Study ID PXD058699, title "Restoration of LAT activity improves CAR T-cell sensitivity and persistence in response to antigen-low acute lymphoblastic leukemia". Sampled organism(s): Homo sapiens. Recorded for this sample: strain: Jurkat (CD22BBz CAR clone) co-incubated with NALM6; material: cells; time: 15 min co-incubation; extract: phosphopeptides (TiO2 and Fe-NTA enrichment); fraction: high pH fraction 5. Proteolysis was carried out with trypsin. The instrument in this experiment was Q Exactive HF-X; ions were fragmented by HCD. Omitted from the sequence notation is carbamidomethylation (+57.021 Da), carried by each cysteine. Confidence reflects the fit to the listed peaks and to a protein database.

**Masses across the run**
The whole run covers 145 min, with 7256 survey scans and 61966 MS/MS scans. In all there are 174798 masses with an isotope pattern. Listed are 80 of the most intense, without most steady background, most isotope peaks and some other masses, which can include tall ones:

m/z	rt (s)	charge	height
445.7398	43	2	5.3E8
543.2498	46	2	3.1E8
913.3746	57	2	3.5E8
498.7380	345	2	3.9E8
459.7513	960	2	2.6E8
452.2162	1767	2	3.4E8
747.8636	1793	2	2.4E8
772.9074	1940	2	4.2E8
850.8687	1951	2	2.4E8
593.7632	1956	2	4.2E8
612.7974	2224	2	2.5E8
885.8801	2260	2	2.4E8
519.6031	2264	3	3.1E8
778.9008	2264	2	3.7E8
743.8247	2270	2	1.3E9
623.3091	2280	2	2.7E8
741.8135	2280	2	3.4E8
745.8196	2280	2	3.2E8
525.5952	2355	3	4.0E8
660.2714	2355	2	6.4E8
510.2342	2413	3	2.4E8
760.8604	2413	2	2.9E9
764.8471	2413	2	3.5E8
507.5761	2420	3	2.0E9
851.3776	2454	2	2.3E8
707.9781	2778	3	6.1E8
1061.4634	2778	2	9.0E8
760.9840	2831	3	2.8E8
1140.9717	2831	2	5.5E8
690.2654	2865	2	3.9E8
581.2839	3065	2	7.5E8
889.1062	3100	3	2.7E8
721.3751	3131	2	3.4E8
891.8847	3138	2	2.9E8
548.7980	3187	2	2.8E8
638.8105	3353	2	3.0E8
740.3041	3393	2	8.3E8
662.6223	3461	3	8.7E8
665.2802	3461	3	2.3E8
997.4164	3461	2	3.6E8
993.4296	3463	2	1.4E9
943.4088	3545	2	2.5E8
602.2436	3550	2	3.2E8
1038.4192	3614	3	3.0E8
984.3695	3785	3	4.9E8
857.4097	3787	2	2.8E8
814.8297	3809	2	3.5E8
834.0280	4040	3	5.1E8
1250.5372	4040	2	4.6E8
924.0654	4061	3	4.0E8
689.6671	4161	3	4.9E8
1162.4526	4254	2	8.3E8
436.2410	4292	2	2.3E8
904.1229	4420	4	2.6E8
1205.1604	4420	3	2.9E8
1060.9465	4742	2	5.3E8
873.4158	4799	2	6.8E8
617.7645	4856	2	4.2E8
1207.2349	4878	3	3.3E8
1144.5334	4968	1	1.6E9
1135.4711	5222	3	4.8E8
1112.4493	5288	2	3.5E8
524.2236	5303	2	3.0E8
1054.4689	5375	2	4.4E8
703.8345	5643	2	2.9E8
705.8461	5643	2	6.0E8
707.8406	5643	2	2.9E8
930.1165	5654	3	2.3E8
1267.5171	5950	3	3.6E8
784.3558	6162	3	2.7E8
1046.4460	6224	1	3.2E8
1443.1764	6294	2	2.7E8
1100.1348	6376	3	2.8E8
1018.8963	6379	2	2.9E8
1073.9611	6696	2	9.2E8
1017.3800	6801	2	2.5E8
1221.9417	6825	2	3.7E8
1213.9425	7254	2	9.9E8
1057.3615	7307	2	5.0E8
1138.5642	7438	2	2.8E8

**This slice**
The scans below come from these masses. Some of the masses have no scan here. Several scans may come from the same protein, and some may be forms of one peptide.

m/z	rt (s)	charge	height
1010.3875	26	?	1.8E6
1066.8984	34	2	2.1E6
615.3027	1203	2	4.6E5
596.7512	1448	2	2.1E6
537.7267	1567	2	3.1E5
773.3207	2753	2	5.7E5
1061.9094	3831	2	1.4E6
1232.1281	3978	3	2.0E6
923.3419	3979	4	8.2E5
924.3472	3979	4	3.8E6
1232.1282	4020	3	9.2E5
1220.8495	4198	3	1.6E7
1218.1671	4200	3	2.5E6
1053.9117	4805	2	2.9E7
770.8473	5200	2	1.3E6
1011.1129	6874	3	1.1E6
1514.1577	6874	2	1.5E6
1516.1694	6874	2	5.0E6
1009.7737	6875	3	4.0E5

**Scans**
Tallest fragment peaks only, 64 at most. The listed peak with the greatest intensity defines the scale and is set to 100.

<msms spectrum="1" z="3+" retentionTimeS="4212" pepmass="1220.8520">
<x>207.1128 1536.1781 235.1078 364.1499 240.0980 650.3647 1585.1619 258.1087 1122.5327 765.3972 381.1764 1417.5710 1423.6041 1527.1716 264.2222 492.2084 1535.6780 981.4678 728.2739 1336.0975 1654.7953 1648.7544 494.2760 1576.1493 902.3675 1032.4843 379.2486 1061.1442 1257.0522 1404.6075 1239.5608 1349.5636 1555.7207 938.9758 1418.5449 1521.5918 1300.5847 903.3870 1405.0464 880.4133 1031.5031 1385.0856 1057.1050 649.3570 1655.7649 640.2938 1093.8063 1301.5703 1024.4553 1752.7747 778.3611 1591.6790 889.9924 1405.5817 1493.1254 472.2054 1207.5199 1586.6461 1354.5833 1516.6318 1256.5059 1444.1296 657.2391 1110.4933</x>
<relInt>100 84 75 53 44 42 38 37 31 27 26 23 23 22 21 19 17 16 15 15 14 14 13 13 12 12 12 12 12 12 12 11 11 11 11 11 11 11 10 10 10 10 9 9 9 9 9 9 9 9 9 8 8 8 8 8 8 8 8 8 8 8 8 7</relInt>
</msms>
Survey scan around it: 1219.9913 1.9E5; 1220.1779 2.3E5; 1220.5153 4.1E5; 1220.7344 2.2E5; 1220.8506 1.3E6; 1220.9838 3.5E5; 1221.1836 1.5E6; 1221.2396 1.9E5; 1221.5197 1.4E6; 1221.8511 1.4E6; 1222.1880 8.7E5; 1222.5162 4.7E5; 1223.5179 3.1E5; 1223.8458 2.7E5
Peak identities: 264.2222 y2 | 379.2486 y3 | 494.2760 y4 | 650.3647 y6 | 765.3972 y7 | 880.4133 y8 | 981.4678 y9 | 1110.4933 y10 | 1239.5608 y11 | 1354.5833 y12 | 1521.5918 y13 | 1752.7747 y15 | 1256.5059 y22 2+ | 1349.5636 y24 2+ | 1385.0856 y25 2+ | 1493.1254 y27 2+ | 1585.1619 y29 2+ | 235.1078 b2 | 364.1499 b3 | 492.2084 b4 | 1423.6041 y13-H3PO4 | 1555.7207 y14-H3PO4 | 778.3611 y14-H3PO4 2+ | 1654.7953 y15-H3PO4 | 1207.5199 y22-H3PO4 2+ | 1257.0522 y23-H3PO4 2+ | 1300.5847 y24-H3PO4 2+ | 1336.0975 y25-H3PO4 2+ | 1444.1296 y27-H3PO4 2+ | 1536.1781 y29-H3PO4 2+ | 1576.1493 y29-H2O 2+ | 207.1128 a2 | 240.0980 int EQ-H2O | 258.1087 int EQ | 472.2054 int PSSEA
Proposed sequence: SFEQPSSEASVEDSNQADVK[+4.0251]S[+79.9663]DEETDDGVDDLK[+4.0251] (near certain)

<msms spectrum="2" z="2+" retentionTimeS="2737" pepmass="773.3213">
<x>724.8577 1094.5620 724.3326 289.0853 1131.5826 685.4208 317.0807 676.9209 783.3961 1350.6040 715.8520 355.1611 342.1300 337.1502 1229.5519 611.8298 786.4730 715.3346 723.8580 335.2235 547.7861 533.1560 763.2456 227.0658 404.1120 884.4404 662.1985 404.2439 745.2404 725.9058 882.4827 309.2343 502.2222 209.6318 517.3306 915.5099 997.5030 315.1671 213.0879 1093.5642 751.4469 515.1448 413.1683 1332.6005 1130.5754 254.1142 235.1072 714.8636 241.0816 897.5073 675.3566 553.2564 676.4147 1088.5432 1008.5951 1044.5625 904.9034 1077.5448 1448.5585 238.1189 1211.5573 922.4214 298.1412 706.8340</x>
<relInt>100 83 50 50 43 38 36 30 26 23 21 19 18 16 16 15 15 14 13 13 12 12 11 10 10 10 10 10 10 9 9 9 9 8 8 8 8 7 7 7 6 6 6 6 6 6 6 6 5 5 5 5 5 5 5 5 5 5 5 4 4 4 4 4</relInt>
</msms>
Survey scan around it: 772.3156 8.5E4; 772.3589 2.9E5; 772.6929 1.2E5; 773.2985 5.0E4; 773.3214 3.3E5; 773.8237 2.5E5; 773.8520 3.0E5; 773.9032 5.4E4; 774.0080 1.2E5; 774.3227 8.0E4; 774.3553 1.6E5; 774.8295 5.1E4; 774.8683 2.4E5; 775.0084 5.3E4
Peak identities: 745.2404 b6 | 783.3961 y6-H2O | 1088.5432 y9-H3PO4 | 241.0816 b2-H2O | 342.1300 b3-H2O | 724.3326 prec-H3PO4 2+
Proposed sequence: EETFS[+79.9663]AWYVDGR[+6.0201] (toss-up); alternatively EET[+79.9663]FSAWYVDGR[+6.0201] (long shot)
Too few site-determining ions to place the modification firmly.

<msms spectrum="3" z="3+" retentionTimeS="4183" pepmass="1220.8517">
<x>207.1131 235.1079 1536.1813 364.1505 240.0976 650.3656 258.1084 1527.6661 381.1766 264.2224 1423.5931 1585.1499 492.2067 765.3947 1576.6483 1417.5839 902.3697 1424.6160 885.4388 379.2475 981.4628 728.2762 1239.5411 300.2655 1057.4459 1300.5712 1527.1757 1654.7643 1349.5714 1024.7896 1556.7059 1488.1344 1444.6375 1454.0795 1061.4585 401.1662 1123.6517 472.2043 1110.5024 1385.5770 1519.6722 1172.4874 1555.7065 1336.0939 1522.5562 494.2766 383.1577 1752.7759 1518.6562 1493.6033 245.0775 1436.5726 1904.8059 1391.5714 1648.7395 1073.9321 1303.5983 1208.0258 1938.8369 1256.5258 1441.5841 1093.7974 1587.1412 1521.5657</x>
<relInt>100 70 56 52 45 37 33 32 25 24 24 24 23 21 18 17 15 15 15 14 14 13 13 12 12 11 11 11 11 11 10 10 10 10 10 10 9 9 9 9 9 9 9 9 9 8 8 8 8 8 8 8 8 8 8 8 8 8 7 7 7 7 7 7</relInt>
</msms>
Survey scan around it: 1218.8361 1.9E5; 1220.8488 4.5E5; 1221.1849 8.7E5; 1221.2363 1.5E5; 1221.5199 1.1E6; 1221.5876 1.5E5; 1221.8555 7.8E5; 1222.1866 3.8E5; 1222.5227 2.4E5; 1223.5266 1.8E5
The same precursor as scan 1 and at about the same time. Recurring here: that scan's y9, y10, y11, y13, y15, y22 2+, y24 2+ and y29 2+.
Peak identities: 264.2224 y2 | 379.2475 y3 | 494.2766 y4 | 650.3656 y6 | 765.3947 y7 | 981.4628 y9 | 1110.5024 y10 | 1239.5411 y11 | 1521.5657 y13 | 1752.7759 y15 | 1938.8369 y17 | 1256.5258 y22 2+ | 1349.5714 y24 2+ | 1585.1499 y29 2+ | 235.1079 b2 | 364.1505 b3 | 492.2067 b4 | 1423.5931 y13-H3PO4 | 1555.7065 y14-H3PO4 | 1654.7643 y15-H3PO4 | 1300.5712 y24-H3PO4 2+ | 1336.0939 y25-H3PO4 2+ | 1527.6661 y28-H2O 2+ | 1536.1813 y29-H3PO4 2+ | 1576.6483 b15-H2O | 1061.4585 b20-H2O 2+ | 207.1131 a2 | 240.0976 int EQ-H2O | 245.0775 int ED | 258.1084 int EQ | 401.1662 int PSSE | 472.2043 int PSSEA | 1522.5562 y13 isotope | 1556.7059 y14-H3PO4 isotope
Proposed sequence: SFEQPSSEASVEDSNQADVK[+4.0251]S[+79.9663]DEETDDGVDDLK[+4.0251] (near certain)

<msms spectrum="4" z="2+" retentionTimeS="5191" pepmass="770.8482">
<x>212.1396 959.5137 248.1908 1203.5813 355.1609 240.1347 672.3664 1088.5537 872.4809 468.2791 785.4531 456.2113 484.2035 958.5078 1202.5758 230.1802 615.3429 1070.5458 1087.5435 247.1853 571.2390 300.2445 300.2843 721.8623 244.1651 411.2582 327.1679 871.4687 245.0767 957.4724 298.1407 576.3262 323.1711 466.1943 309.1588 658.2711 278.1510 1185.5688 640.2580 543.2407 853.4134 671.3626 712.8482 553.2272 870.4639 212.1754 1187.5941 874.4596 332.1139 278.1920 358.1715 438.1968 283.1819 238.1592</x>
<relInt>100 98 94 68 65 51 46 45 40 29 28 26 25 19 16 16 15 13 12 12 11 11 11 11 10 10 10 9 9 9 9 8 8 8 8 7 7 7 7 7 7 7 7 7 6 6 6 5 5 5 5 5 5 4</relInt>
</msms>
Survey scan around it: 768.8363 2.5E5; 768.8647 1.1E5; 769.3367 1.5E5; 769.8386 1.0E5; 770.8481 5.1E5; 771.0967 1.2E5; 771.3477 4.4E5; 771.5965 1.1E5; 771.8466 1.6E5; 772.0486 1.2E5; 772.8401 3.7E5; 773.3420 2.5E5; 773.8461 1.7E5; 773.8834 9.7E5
Peak identities: 248.1908 y2 | 411.2582 y3 | 468.2791 y4 | 615.3429 y5 | 672.3664 y6 | 785.4531 y7 | 872.4809 y8 | 959.5137 y9 | 1088.5537 y10 | 1203.5813 y11 | 230.1802 y2-H2O | 1070.5458 y10-H2O | 1185.5688 y11-H2O | 240.1347 b3-H3PO4 | 355.1609 b4-H3PO4 | 484.2035 b5-H3PO4 | 571.2390 b6-H3PO4 | 658.2711 b7-H3PO4 | 721.8623 prec-H3PO4 2+ | 245.0767 int DE
Proposed sequence: GS[+79.9663]LDESSLGFGYPK[+4.0251] (near certain)

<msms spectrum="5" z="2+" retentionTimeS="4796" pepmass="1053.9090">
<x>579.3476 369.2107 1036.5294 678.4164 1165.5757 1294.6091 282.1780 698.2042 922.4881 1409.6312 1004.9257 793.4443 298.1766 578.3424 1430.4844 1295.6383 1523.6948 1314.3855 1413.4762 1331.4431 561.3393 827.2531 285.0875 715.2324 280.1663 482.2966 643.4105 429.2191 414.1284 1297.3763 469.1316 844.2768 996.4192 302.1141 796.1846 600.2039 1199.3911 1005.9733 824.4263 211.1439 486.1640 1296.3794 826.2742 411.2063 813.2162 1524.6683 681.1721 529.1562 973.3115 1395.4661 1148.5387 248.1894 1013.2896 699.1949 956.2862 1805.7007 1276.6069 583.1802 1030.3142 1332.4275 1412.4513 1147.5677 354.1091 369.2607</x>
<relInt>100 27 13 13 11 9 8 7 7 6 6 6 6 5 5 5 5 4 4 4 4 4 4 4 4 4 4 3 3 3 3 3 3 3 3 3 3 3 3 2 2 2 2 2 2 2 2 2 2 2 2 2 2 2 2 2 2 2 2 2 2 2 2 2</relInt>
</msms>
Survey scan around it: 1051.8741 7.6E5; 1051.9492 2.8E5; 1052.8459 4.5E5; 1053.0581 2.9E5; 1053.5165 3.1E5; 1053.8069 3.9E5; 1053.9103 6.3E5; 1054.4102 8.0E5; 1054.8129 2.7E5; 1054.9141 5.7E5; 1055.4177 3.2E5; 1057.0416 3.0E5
Peak identities: 282.1780 y2 | 369.2107 y3 | 482.2966 y4 | 579.3476 y5 | 678.4164 y6 | 793.4443 y7 | 922.4881 y8 | 1036.5294 y9 | 1165.5757 y10 | 1294.6091 y11 | 1409.6312 y12 | 1523.6948 y13 | 1805.7007 y15 | 302.1141 b2 | 813.2162 b6 | 1314.3855 b10 | 561.3393 y5-H2O | 1147.5677 y10-H2O | 1148.5387 y10-NH3 | 1276.6069 y11-H2O | 486.1640 b4-H3PO4 | 600.2039 b5-H3PO4 | 715.2324 b6-H3PO4 | 796.1846 b6-NH3 | 844.2768 b7-H3PO4 | 973.3115 b8-H3PO4 | 1296.3794 b10-H2O | 1297.3763 b10-NH3 | 1331.4431 b11-H3PO4 | 1430.4844 b12-H3PO4 | 1004.9257 prec-H3PO4 2+ | 211.1439 int PI | 280.1663 int PIS-H2O | 298.1766 int PIS | 429.2191 int PISM
Proposed sequence: WDS[+79.9663]DNDEENEDVPISMK[+4.0251] (near certain)

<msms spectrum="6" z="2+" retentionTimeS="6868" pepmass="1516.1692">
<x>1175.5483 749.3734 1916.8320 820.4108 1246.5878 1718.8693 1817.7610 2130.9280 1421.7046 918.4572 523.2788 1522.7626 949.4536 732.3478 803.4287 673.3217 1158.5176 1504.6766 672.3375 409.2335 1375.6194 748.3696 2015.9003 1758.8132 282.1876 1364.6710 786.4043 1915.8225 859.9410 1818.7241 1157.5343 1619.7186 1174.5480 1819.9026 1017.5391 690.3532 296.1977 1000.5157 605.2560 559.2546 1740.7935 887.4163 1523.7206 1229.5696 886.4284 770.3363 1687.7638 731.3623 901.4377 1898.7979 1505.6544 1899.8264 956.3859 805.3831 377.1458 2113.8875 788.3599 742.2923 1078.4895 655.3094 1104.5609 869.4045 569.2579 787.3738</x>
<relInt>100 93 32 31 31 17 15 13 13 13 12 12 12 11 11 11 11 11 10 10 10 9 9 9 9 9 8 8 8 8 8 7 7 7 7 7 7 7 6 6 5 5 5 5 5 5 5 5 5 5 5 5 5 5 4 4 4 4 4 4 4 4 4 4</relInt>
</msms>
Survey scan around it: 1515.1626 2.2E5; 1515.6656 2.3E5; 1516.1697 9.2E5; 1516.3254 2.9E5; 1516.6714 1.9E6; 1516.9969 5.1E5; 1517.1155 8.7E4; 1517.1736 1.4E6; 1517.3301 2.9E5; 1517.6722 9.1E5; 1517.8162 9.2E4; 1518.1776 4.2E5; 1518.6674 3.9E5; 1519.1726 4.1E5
Peak identities: 409.2335 y4 | 523.2788 y5 | 749.3734 y7 | 820.4108 y8 | 949.4536 y9 | 1078.4895 y10 | 1175.5483 y11 | 1246.5878 y12 | 1375.6194 y13 | 1504.6766 y14 | 1619.7186 y15 | 2113.8875 y19 | 690.3532 b6 | 803.4287 b7 | 918.4572 b8 | 1017.5391 b9 | 731.3623 y7-H2O | 732.3478 y7-NH3 | 1157.5343 y11-H2O | 1158.5176 y11-NH3 | 1229.5696 y12-NH3 | 1817.7610 y17-H3PO4 | 1916.8320 y18-H3PO4 | 2015.9003 y19-H3PO4 | 2130.9280 y20-H3PO4 | 296.1977 b3-H2O | 672.3375 b6-H2O | 673.3217 b6-NH3 | 786.4043 b7-NH3 | 901.4377 b8-NH3 | 1000.5157 b9-NH3 | 1687.7638 b15-H3PO4 | 1758.8132 b16-H3PO4 | 377.1458 int FDN
Proposed sequence: ISIFDNLDVVS[+79.9663]EDEEAPEEAPENGSNK[+4.0251] (near certain)

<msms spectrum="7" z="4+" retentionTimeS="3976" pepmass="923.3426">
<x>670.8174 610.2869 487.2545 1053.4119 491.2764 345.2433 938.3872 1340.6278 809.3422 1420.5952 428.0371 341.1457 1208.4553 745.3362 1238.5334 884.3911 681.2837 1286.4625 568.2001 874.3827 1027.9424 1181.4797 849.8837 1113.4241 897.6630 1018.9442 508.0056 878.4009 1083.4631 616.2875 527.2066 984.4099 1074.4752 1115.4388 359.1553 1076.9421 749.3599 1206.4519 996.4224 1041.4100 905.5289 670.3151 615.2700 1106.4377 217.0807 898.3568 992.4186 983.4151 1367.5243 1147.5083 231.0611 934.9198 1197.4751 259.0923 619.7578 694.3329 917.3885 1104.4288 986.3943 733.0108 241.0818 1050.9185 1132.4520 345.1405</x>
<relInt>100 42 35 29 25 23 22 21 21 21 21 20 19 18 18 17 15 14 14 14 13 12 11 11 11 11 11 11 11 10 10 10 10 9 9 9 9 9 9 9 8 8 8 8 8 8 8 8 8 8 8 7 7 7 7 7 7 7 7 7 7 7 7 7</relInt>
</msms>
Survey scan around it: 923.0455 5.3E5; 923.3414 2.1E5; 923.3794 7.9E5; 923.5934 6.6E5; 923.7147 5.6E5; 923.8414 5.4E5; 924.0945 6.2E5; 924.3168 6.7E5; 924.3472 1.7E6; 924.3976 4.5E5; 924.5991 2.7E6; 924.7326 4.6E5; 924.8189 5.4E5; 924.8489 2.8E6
Peak identities: 487.2545 y5 | 616.2875 y6 | 745.3362 y7 | 874.3827 y8 | 231.0611 b2 | 568.2001 b5 | 681.2837 b6 | 341.1457 b6 2+ | 809.3422 b7 | 938.3872 b8 | 1053.4119 b9 | 527.2066 b9 2+ | 1181.4797 b10 | 619.7578 b11 2+ | 1367.5243 b12 | 1113.4241 y19-H3PO4 2+ | 1206.4519 y21-H3PO4 2+ | 1286.4625 b22-H3PO4 2+
Proposed sequence: DDEAHLQEDQGEEECFHDCS[+79.9663]ASFEEEPGADK (toss-up); alternatively DDEAHLQEDQGEEECFHDCSAS[+79.9663]FEEEPGADK (long shot)
Too few site-determining ions to place the modification firmly.

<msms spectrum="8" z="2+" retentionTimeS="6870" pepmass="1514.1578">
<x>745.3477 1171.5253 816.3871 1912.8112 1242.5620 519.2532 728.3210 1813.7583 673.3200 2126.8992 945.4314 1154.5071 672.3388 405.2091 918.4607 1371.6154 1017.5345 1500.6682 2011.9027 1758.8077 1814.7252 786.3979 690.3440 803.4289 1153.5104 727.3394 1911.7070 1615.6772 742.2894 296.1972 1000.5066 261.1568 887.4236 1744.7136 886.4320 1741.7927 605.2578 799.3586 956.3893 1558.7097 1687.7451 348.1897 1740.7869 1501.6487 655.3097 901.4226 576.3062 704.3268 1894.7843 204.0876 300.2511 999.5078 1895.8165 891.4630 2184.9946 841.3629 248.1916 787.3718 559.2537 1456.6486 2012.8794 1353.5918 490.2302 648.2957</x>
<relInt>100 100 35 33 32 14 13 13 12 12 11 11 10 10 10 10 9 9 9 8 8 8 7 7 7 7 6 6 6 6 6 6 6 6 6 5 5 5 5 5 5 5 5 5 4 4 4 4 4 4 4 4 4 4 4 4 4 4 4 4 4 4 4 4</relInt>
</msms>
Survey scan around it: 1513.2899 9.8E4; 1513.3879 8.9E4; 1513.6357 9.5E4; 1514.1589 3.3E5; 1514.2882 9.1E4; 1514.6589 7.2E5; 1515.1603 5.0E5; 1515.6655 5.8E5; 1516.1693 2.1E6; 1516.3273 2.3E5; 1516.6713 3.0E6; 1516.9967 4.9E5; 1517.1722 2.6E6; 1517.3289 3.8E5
Compared with scan 6, the neutral mass is about 4.02 Da lighter. Recurring here: scan 6's b6, b7, b8 and b9. Shifted by that mass: that scan's y4 to 405.2091, y5 to 519.2532, y7 to 745.3477, y8 to 816.3871, y9 to 945.4314.
Peak identities: 261.1568 y2 | 348.1897 y3 | 405.2091 y4 | 519.2532 y5 | 648.2957 y6 | 745.3477 y7 | 816.3871 y8 | 945.4314 y9 | 1171.5253 y11 | 1242.5620 y12 | 1371.6154 y13 | 1500.6682 y14 | 1615.6772 y15 | 1744.7136 y16 | 1911.7070 y17 | 576.3062 b5 | 690.3440 b6 | 803.4289 b7 | 918.4607 b8 | 1017.5345 b9 | 727.3394 y7-H2O | 728.3210 y7-NH3 | 799.3586 y8-NH3 | 1153.5104 y11-H2O | 1154.5071 y11-NH3 | 1353.5918 y13-H2O | 1813.7583 y17-H3PO4 | 1912.8112 y18-H3PO4 | 2011.9027 y19-H3PO4 | 2126.8992 y20-H3PO4 | 296.1972 b3-H2O | 672.3388 b6-H2O | 673.3200 b6-NH3 | 786.3979 b7-NH3 | 901.4226 b8-NH3 | 999.5078 b9-H2O | 1000.5066 b9-NH3 | 1558.7097 b14-H3PO4 | 1758.8077 b16-H3PO4 | 2184.9946 b20-H3PO4 | 490.2302 int IFDN
Proposed sequence: ISIFDNLDVVS[+79.9663]EDEEAPEEAPENGSNK (near certain)

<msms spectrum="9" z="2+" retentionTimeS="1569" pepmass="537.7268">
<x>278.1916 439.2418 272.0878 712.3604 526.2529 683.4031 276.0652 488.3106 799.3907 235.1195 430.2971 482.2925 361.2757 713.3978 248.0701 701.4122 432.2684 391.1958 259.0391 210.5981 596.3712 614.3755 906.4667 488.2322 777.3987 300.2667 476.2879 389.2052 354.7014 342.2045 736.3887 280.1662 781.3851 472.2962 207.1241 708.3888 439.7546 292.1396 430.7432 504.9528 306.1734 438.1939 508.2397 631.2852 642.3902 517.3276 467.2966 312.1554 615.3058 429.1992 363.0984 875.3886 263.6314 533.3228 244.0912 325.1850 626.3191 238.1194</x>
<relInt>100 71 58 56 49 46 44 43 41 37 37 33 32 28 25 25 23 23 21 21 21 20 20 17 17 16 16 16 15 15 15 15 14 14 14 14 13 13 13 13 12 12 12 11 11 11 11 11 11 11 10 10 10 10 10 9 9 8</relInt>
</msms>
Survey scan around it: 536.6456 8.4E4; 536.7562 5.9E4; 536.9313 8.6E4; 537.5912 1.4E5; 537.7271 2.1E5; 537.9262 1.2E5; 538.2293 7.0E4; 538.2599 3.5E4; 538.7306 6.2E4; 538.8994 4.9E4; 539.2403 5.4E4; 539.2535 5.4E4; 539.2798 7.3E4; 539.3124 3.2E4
Peak identities: 361.2757 y3 | 615.3058 y5 | 712.3604 y6 | 799.3907 y7 | 276.0652 b2 | 363.0984 b3 | 430.2971 y4-H3PO4 | 517.3276 y5-H3PO4 | 701.4122 y7-H3PO4 | 781.3851 y7-H2O | 391.1958 y7-H2O 2+ | 248.0701 a2
Proposed sequence: DCSPSS[+79.9663]PLK[+4.0251] (very likely); alternatively DCSPS[+79.9663]SPLK[+4.0251] (long shot)
Too few site-determining ions to place the modification firmly.

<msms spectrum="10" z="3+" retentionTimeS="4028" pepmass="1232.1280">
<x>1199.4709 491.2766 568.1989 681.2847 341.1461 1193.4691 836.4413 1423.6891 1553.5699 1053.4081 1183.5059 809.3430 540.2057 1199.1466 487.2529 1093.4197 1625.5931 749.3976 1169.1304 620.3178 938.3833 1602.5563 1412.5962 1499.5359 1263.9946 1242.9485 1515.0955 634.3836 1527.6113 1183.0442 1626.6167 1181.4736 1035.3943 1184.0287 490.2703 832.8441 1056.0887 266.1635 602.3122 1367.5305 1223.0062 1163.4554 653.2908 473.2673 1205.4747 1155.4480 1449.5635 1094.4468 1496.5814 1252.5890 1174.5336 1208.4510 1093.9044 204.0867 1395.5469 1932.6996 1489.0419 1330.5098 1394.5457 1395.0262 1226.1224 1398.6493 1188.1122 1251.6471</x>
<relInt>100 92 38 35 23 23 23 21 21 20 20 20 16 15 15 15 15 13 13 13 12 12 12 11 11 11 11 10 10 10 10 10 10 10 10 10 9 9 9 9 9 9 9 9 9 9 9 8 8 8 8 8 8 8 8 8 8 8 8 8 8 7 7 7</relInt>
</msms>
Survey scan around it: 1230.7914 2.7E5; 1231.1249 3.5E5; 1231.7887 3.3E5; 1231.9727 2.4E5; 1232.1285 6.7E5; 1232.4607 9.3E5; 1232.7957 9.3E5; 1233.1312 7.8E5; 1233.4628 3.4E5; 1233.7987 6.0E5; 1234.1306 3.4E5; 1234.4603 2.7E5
Peak identities: 266.1635 y2 | 491.2766 y5 | 620.3178 y6 | 1155.4480 y29 3+ | 568.1989 b5 | 681.2847 b6 | 341.1461 b6 2+ | 809.3430 b7 | 938.3833 b8 | 1053.4081 b9 | 1181.4736 b10 | 1367.5305 b12 | 1496.5814 b13 | 1932.6996 b16 | 1035.3943 b17 2+ | 1602.5563 b26 2+ | 473.2673 y5-H2O | 602.3122 y6-H2O | 1412.5962 y13-H3PO4 | 1527.6113 y14-H3PO4 | 832.8441 y15-H3PO4 2+ | 1208.4510 y21-H3PO4 2+ | 1394.5457 y24-H3PO4 2+ | 1515.0955 y26-H3PO4 2+ | 1163.4554 b10-H2O | 1242.9485 b21-H3PO4 2+ | 1489.0419 b25-H3PO4 2+ | 1553.5699 b26-H3PO4 2+ | 540.2057 a5 | 653.2908 a6 | 1199.4709 prec-H3PO4 3+ | 1226.1224 prec-H2O 3+
Proposed sequence: DDEAHLQEDQGEEECFHDCS[+79.9663]ASFEEEPGADK[+4.0251] (likely); alternatively DDEAHLQEDQGEEECFHDCSAS[+79.9663]FEEEPGADK[+4.0251] (long shot)
Too few site-determining ions to place the modification firmly.

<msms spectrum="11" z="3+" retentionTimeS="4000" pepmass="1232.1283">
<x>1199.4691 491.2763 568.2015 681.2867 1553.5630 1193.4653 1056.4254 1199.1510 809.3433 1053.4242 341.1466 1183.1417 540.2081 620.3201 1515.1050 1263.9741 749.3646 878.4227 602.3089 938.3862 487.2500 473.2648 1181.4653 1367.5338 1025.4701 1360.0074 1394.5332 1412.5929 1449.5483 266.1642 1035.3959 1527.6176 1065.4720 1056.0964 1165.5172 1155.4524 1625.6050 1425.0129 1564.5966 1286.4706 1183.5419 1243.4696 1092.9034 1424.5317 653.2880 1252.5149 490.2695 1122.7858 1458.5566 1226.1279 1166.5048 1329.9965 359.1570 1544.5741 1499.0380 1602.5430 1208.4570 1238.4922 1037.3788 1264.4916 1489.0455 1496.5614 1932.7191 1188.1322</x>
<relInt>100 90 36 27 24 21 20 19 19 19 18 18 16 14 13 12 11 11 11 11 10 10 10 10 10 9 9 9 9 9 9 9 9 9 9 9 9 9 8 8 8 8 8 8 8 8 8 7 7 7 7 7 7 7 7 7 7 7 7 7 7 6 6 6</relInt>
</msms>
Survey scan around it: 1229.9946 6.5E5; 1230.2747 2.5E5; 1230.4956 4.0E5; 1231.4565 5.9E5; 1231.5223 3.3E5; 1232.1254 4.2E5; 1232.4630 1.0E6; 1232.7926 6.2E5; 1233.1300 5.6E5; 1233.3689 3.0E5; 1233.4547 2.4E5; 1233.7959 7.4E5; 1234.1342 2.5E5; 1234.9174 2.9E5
Peak identities: 266.1642 y2 | 491.2763 y5 | 620.3201 y6 | 749.3646 y7 | 1025.4701 y9 | 1183.5419 y11 | 568.2015 b5 | 681.2867 b6 | 341.1466 b6 2+ | 809.3433 b7 | 938.3862 b8 | 1053.4242 b9 | 1181.4653 b10 | 1238.4922 b11 | 1367.5338 b12 | 1496.5614 b13 | 1625.6050 b14 | 1932.7191 b16 | 1035.3959 b17 2+ | 1092.9034 b18 2+ | 1602.5430 b26 2+ | 473.2648 y5-H2O | 602.3089 y6-H2O | 1165.5172 y11-H2O | 1166.5048 y11-NH3 | 1412.5929 y13-H3PO4 | 1527.6176 y14-H3PO4 | 1208.4570 y21-H3PO4 2+ | 1329.9965 y23-H3PO4 2+ | 1394.5332 y24-H3PO4 2+ | 1458.5566 y25-H3PO4 2+ | 1499.0380 y25-NH3 2+ | 1515.1050 y26-H3PO4 2+ | 1286.4706 b22-H3PO4 2+ | 1360.0074 b23-H3PO4 2+ | 1424.5317 b24-H3PO4 2+ | 1489.0455 b25-H3PO4 2+ | 1553.5630 b26-H3PO4 2+ | 540.2081 a5 | 653.2880 a6 | 1199.4691 prec-H3PO4 3+ | 1226.1279 prec-H2O 3+
Proposed sequence: DDEAHLQEDQGEEECFHDCS[+79.9663]ASFEEEPGADK[+4.0251] (very likely); alternatively DDEAHLQEDQGEEECFHDCSAS[+79.9663]FEEEPGADK[+4.0251] (long shot)
Too few site-determining ions to place the modification firmly.

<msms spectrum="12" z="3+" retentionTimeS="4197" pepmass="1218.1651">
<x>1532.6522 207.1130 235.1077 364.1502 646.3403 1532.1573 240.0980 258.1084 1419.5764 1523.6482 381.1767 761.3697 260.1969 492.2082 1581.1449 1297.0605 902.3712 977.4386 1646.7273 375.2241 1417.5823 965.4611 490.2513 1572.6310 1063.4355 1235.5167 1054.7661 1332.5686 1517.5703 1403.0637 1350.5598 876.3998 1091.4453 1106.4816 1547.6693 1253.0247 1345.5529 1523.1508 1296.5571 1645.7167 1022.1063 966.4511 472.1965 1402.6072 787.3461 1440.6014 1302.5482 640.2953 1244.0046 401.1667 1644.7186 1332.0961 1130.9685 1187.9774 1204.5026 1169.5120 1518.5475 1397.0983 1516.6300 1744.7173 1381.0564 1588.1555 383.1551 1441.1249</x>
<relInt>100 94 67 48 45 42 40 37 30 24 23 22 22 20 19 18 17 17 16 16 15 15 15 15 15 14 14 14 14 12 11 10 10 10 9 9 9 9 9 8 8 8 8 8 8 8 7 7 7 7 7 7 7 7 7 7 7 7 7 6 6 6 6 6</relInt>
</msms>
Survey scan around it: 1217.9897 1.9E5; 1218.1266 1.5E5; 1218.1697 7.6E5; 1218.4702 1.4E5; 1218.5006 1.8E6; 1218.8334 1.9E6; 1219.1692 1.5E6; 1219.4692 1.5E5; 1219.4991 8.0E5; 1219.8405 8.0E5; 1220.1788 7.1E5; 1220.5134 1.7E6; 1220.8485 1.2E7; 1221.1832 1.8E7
Compared with scan 3, this peptide measures about 8.06 Da lighter. Shared peaks include scan 3's b2, b3 and b4. Shifted by that mass, divided by the ion's charge: scan 3's y15 to 1744.7173, y24 2+ to 1345.5529, y29 2+ to 1581.1449.
Peak identities: 260.1969 y2 | 375.2241 y3 | 490.2513 y4 | 646.3403 y6 | 761.3697 y7 | 876.3998 y8 | 977.4386 y9 | 1106.4816 y10 | 1235.5167 y11 | 1350.5598 y12 | 1517.5703 y13 | 1744.7173 y15 | 1187.9774 y21 2+ | 1345.5529 y24 2+ | 1381.0564 y25 2+ | 1581.1449 y29 2+ | 235.1077 b2 | 364.1502 b3 | 492.2082 b4 | 1419.5764 y13-H3PO4 | 1547.6693 y14-H3PO4 | 1646.7273 y15-H3PO4 | 1296.5571 y24-H3PO4 2+ | 1532.1573 y29-H3PO4 2+ | 1572.6310 y29-NH3 2+ | 207.1130 a2 | 240.0980 int EQ-H2O | 258.1084 int EQ | 401.1667 int PSSE | 1297.0605 y24-H3PO4 2+ isotope | 1532.6522 y29-H3PO4 2+ isotope
Proposed sequence: SFEQPSSEASVEDSNQADVKS[+79.9663]DEETDDGVDDLK (near certain)

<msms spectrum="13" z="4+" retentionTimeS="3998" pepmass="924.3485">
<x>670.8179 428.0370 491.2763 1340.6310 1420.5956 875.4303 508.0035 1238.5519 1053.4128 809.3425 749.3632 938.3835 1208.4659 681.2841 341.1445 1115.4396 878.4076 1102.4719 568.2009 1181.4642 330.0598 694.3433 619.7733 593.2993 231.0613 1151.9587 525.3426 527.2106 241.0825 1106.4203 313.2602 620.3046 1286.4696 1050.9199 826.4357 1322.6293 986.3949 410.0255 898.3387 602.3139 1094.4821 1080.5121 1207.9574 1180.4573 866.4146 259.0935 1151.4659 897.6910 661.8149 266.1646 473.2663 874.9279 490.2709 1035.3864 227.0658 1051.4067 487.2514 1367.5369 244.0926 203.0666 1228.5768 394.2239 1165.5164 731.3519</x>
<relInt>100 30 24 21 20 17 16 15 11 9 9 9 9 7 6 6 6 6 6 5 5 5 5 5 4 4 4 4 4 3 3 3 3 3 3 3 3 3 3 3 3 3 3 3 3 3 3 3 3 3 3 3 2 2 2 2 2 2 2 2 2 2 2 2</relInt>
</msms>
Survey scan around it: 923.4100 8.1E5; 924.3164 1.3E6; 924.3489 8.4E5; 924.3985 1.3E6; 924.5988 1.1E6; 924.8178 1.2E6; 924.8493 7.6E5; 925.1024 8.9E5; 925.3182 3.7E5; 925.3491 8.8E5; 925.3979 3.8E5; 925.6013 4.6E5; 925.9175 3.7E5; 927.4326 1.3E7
Same neutral mass as scan 11, in a different charge state and at about the same time. A modification may sit on another residue here, which would move the fragments between the two sites. Recurring here: scan 11's b8, b9, b10, b12, b17 2+, y2, y5 and y7.
Peak identities: 266.1646 y2 | 394.2239 y4 | 491.2763 y5 | 749.3632 y7 | 878.4076 y8 | 231.0613 b2 | 568.2009 b5 | 681.2841 b6 | 341.1445 b6 2+ | 809.3425 b7 | 938.3835 b8 | 1053.4128 b9 | 527.2106 b9 2+ | 1181.4642 b10 | 1367.5369 b12 | 1035.3864 b17 2+ | 473.2663 y5-H2O | 602.3139 y6-H2O | 731.3519 y7-H2O | 986.3949 y17-H3PO4 2+ | 1050.9199 y18-H3PO4 2+ | 1115.4396 y19-H3PO4 2+ | 1208.4659 y21-H3PO4 2+ | 1286.4696 b22-H3PO4 2+ | 203.0666 a2 | 244.0926 int GAD
Proposed sequence: DDEAHLQEDQGEEECFHDCSAS[+79.9663]FEEEPGADK[+4.0251] (likely); alternatively DDEAHLQEDQGEEECFHDCS[+79.9663]ASFEEEPGADK[+4.0251] (long shot)
Too few site-determining ions to place the modification firmly.

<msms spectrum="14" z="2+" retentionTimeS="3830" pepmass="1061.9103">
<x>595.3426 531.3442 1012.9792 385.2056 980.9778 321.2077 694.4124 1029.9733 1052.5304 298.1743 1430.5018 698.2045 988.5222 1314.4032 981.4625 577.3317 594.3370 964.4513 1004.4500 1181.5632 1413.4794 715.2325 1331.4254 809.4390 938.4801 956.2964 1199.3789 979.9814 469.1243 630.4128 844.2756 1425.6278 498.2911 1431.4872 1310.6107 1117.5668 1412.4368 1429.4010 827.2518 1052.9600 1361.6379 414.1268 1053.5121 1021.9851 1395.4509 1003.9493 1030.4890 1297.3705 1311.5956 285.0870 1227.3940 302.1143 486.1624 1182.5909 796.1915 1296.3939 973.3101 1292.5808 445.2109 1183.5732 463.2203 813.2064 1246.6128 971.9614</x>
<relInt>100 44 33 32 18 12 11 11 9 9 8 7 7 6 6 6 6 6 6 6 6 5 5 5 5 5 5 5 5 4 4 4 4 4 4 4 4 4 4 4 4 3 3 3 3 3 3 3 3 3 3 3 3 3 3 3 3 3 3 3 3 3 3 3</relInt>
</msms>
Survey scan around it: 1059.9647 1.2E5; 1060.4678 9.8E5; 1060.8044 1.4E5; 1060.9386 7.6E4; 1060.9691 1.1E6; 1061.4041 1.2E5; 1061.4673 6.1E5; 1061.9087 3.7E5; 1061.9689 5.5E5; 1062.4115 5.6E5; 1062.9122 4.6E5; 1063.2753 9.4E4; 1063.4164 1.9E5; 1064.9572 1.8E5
Against scan 5, the neutral mass is about 16.00 Da heavier. The peaks in common include that scan's b2 and b6. Shifted by that mass: scan 5's y2 to 298.1743, y3 to 385.2056, y4 to 498.2911, y5 to 595.3426, y6 to 694.4124.
Peak identities: 298.1743 y2 | 385.2056 y3 | 498.2911 y4 | 595.3426 y5 | 694.4124 y6 | 809.4390 y7 | 938.4801 y8 | 1052.5304 y9 | 1181.5632 y10 | 1310.6107 y11 | 1425.6278 y12 | 302.1143 b2 | 813.2064 b6 | 1429.4010 b11 | 321.2077 y3-CH4SO | 531.3442 y5-CH4SO | 577.3317 y5-H2O | 630.4128 y6-CH4SO | 988.5222 y9-CH4SO | 1117.5668 y10-CH4SO | 1246.6128 y11-CH4SO | 1361.6379 y12-CH4SO | 486.1624 b4-H3PO4 | 715.2325 b6-H3PO4 | 796.1915 b6-NH3 | 844.2756 b7-H3PO4 | 973.3101 b8-H3PO4 | 1331.4254 b11-H3PO4 | 1430.5018 b12-H3PO4 | 445.2109 int PISM[+15.9949]
Proposed sequence: WDS[+79.9663]DNDEENEDVPISM[+15.9949]K[+4.0251] (near certain)

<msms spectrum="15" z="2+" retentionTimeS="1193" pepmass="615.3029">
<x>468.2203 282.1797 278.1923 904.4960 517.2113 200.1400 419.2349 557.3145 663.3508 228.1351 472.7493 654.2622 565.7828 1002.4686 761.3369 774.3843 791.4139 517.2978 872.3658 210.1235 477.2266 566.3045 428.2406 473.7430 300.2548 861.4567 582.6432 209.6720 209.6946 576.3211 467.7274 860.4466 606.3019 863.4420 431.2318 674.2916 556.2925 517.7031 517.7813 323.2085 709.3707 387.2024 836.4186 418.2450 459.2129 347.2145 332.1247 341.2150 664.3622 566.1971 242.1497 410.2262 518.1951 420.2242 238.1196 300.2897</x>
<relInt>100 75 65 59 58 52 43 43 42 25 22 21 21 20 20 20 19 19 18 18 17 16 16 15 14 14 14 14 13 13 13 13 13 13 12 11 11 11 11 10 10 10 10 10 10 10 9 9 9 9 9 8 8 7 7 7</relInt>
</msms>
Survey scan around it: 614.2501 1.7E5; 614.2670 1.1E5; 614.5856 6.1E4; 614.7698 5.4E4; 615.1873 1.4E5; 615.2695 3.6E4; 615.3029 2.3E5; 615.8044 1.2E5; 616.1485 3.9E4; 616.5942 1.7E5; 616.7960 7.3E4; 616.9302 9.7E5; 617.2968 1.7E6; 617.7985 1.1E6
Peak identities: 278.1923 y2 | 674.2916 y5 | 761.3369 y6 | 1002.4686 y8 | 228.1351 b2 | 341.2150 b3 | 347.2145 y3-H3PO4 | 576.3211 y5-H3PO4 | 663.3508 y6-H3PO4 | 791.4139 y7-H3PO4 | 872.3658 y7-NH3 | 904.4960 y8-H3PO4 | 210.1235 b2-H2O | 323.2085 b3-H2O | 200.1400 a2 | 566.3045 prec-H3PO4 2+ | 606.3019 prec-H2O 2+
Proposed sequence: QVLQSTQS[+79.9663]PR[+6.0201] (near certain)

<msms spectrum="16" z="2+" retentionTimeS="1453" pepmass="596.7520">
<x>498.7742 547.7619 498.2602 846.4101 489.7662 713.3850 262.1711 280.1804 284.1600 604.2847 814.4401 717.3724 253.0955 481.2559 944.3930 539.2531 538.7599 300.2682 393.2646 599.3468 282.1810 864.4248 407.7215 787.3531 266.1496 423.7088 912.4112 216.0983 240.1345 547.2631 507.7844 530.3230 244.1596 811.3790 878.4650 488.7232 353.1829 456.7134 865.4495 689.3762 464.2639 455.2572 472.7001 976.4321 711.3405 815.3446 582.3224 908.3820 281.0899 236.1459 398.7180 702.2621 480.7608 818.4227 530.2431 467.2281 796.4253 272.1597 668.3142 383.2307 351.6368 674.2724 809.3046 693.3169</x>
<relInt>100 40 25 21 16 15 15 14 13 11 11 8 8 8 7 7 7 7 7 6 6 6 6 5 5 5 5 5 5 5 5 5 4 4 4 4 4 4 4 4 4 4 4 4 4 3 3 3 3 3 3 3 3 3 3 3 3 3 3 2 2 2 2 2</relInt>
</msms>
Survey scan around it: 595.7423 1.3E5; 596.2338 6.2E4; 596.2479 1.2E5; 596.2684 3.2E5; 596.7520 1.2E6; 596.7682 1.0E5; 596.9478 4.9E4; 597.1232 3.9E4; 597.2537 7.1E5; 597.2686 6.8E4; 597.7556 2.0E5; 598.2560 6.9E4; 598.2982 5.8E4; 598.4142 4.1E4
Peak identities: 280.1804 y2 | 393.2646 y3 | 530.3230 y4 | 912.4112 y7 | 456.7134 y7 2+ | 281.0899 b2 | 262.1711 y2-H2O | 599.3468 y5-H3PO4 | 713.3850 y6-H3PO4 | 814.4401 y7-H3PO4 | 407.7215 y7-H3PO4 2+ | 464.2639 y8-H3PO4 2+ | 284.1600 b3-H3PO4 | 702.2621 b6-H3PO4 | 351.6368 b6-H3PO4 2+ | 815.3446 b7-H3PO4 | 944.3930 b8-H3PO4 | 472.7001 b8-H3PO4 2+ | 253.0955 a2 | 547.7619 prec-H3PO4 2+
Proposed sequence: S[+79.9663]LTNS[+79.9663]HLEK[+4.0251] (near certain)

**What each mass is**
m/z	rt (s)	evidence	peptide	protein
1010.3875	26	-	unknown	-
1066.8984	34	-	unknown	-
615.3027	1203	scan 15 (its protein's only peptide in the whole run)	QVLQSTQS[+79.9663]PR[+6.0201]	PALM2AKAP2 (rests on one peptide)
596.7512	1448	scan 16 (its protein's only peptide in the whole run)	S[+79.9663]LTNS[+79.9663]HLEK[+4.0251]	SLC38A1 (rests on one peptide)
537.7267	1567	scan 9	DCSPSS[+79.9663]PLK[+4.0251] (site uncertain)	DMXL1
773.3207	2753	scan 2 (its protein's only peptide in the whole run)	EETFS[+79.9663]AWYVDGR[+6.0201] (only a guess)	SLC38A1, if the peptide is right (rests on one peptide)
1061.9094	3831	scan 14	WDS[+79.9663]DNDEENEDVPISM[+15.9949]K[+4.0251]	DMXL1
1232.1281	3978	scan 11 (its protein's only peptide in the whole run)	DDEAHLQEDQGEEECFHDCS[+79.9663]ASFEEEPGADK[+4.0251] (site uncertain)	TTC1 (rests on one peptide)
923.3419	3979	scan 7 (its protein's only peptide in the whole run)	DDEAHLQEDQGEEECFHDCS[+79.9663]ASFEEEPGADK (site uncertain)	TTC1 (rests on one peptide)
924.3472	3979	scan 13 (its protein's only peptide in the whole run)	DDEAHLQEDQGEEECFHDCSAS[+79.9663]FEEEPGADK[+4.0251] (site uncertain)	TTC1 (rests on one peptide)
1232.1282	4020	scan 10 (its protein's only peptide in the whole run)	DDEAHLQEDQGEEECFHDCS[+79.9663]ASFEEEPGADK[+4.0251] (site uncertain)	TTC1 (rests on one peptide)
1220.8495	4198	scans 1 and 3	SFEQPSSEASVEDSNQADVK[+4.0251]S[+79.9663]DEETDDGVDDLK[+4.0251]	DMXL1
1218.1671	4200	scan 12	SFEQPSSEASVEDSNQADVKS[+79.9663]DEETDDGVDDLK	DMXL1
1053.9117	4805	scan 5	WDS[+79.9663]DNDEENEDVPISMK[+4.0251]	DMXL1
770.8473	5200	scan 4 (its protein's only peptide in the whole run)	GS[+79.9663]LDESSLGFGYPK[+4.0251]	TRAF4 (rests on one peptide)
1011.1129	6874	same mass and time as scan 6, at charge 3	ISIFDNLDVVS[+79.9663]EDEEAPEEAPENGSNK[+4.0251]	BRPF1
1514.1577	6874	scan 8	ISIFDNLDVVS[+79.9663]EDEEAPEEAPENGSNK	BRPF1
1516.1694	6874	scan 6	ISIFDNLDVVS[+79.9663]EDEEAPEEAPENGSNK[+4.0251]	BRPF1
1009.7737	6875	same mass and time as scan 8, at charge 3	ISIFDNLDVVS[+79.9663]EDEEAPEEAPENGSNK	BRPF1

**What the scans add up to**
- Scans 1, 3, 5, 9, 12 and 14: 3 peptides of DmX-like protein 1 (DMXL1, Q9Y485). These scans cover residues 416-448, 1903-1911 and 1968-1984 of its 3027 residues.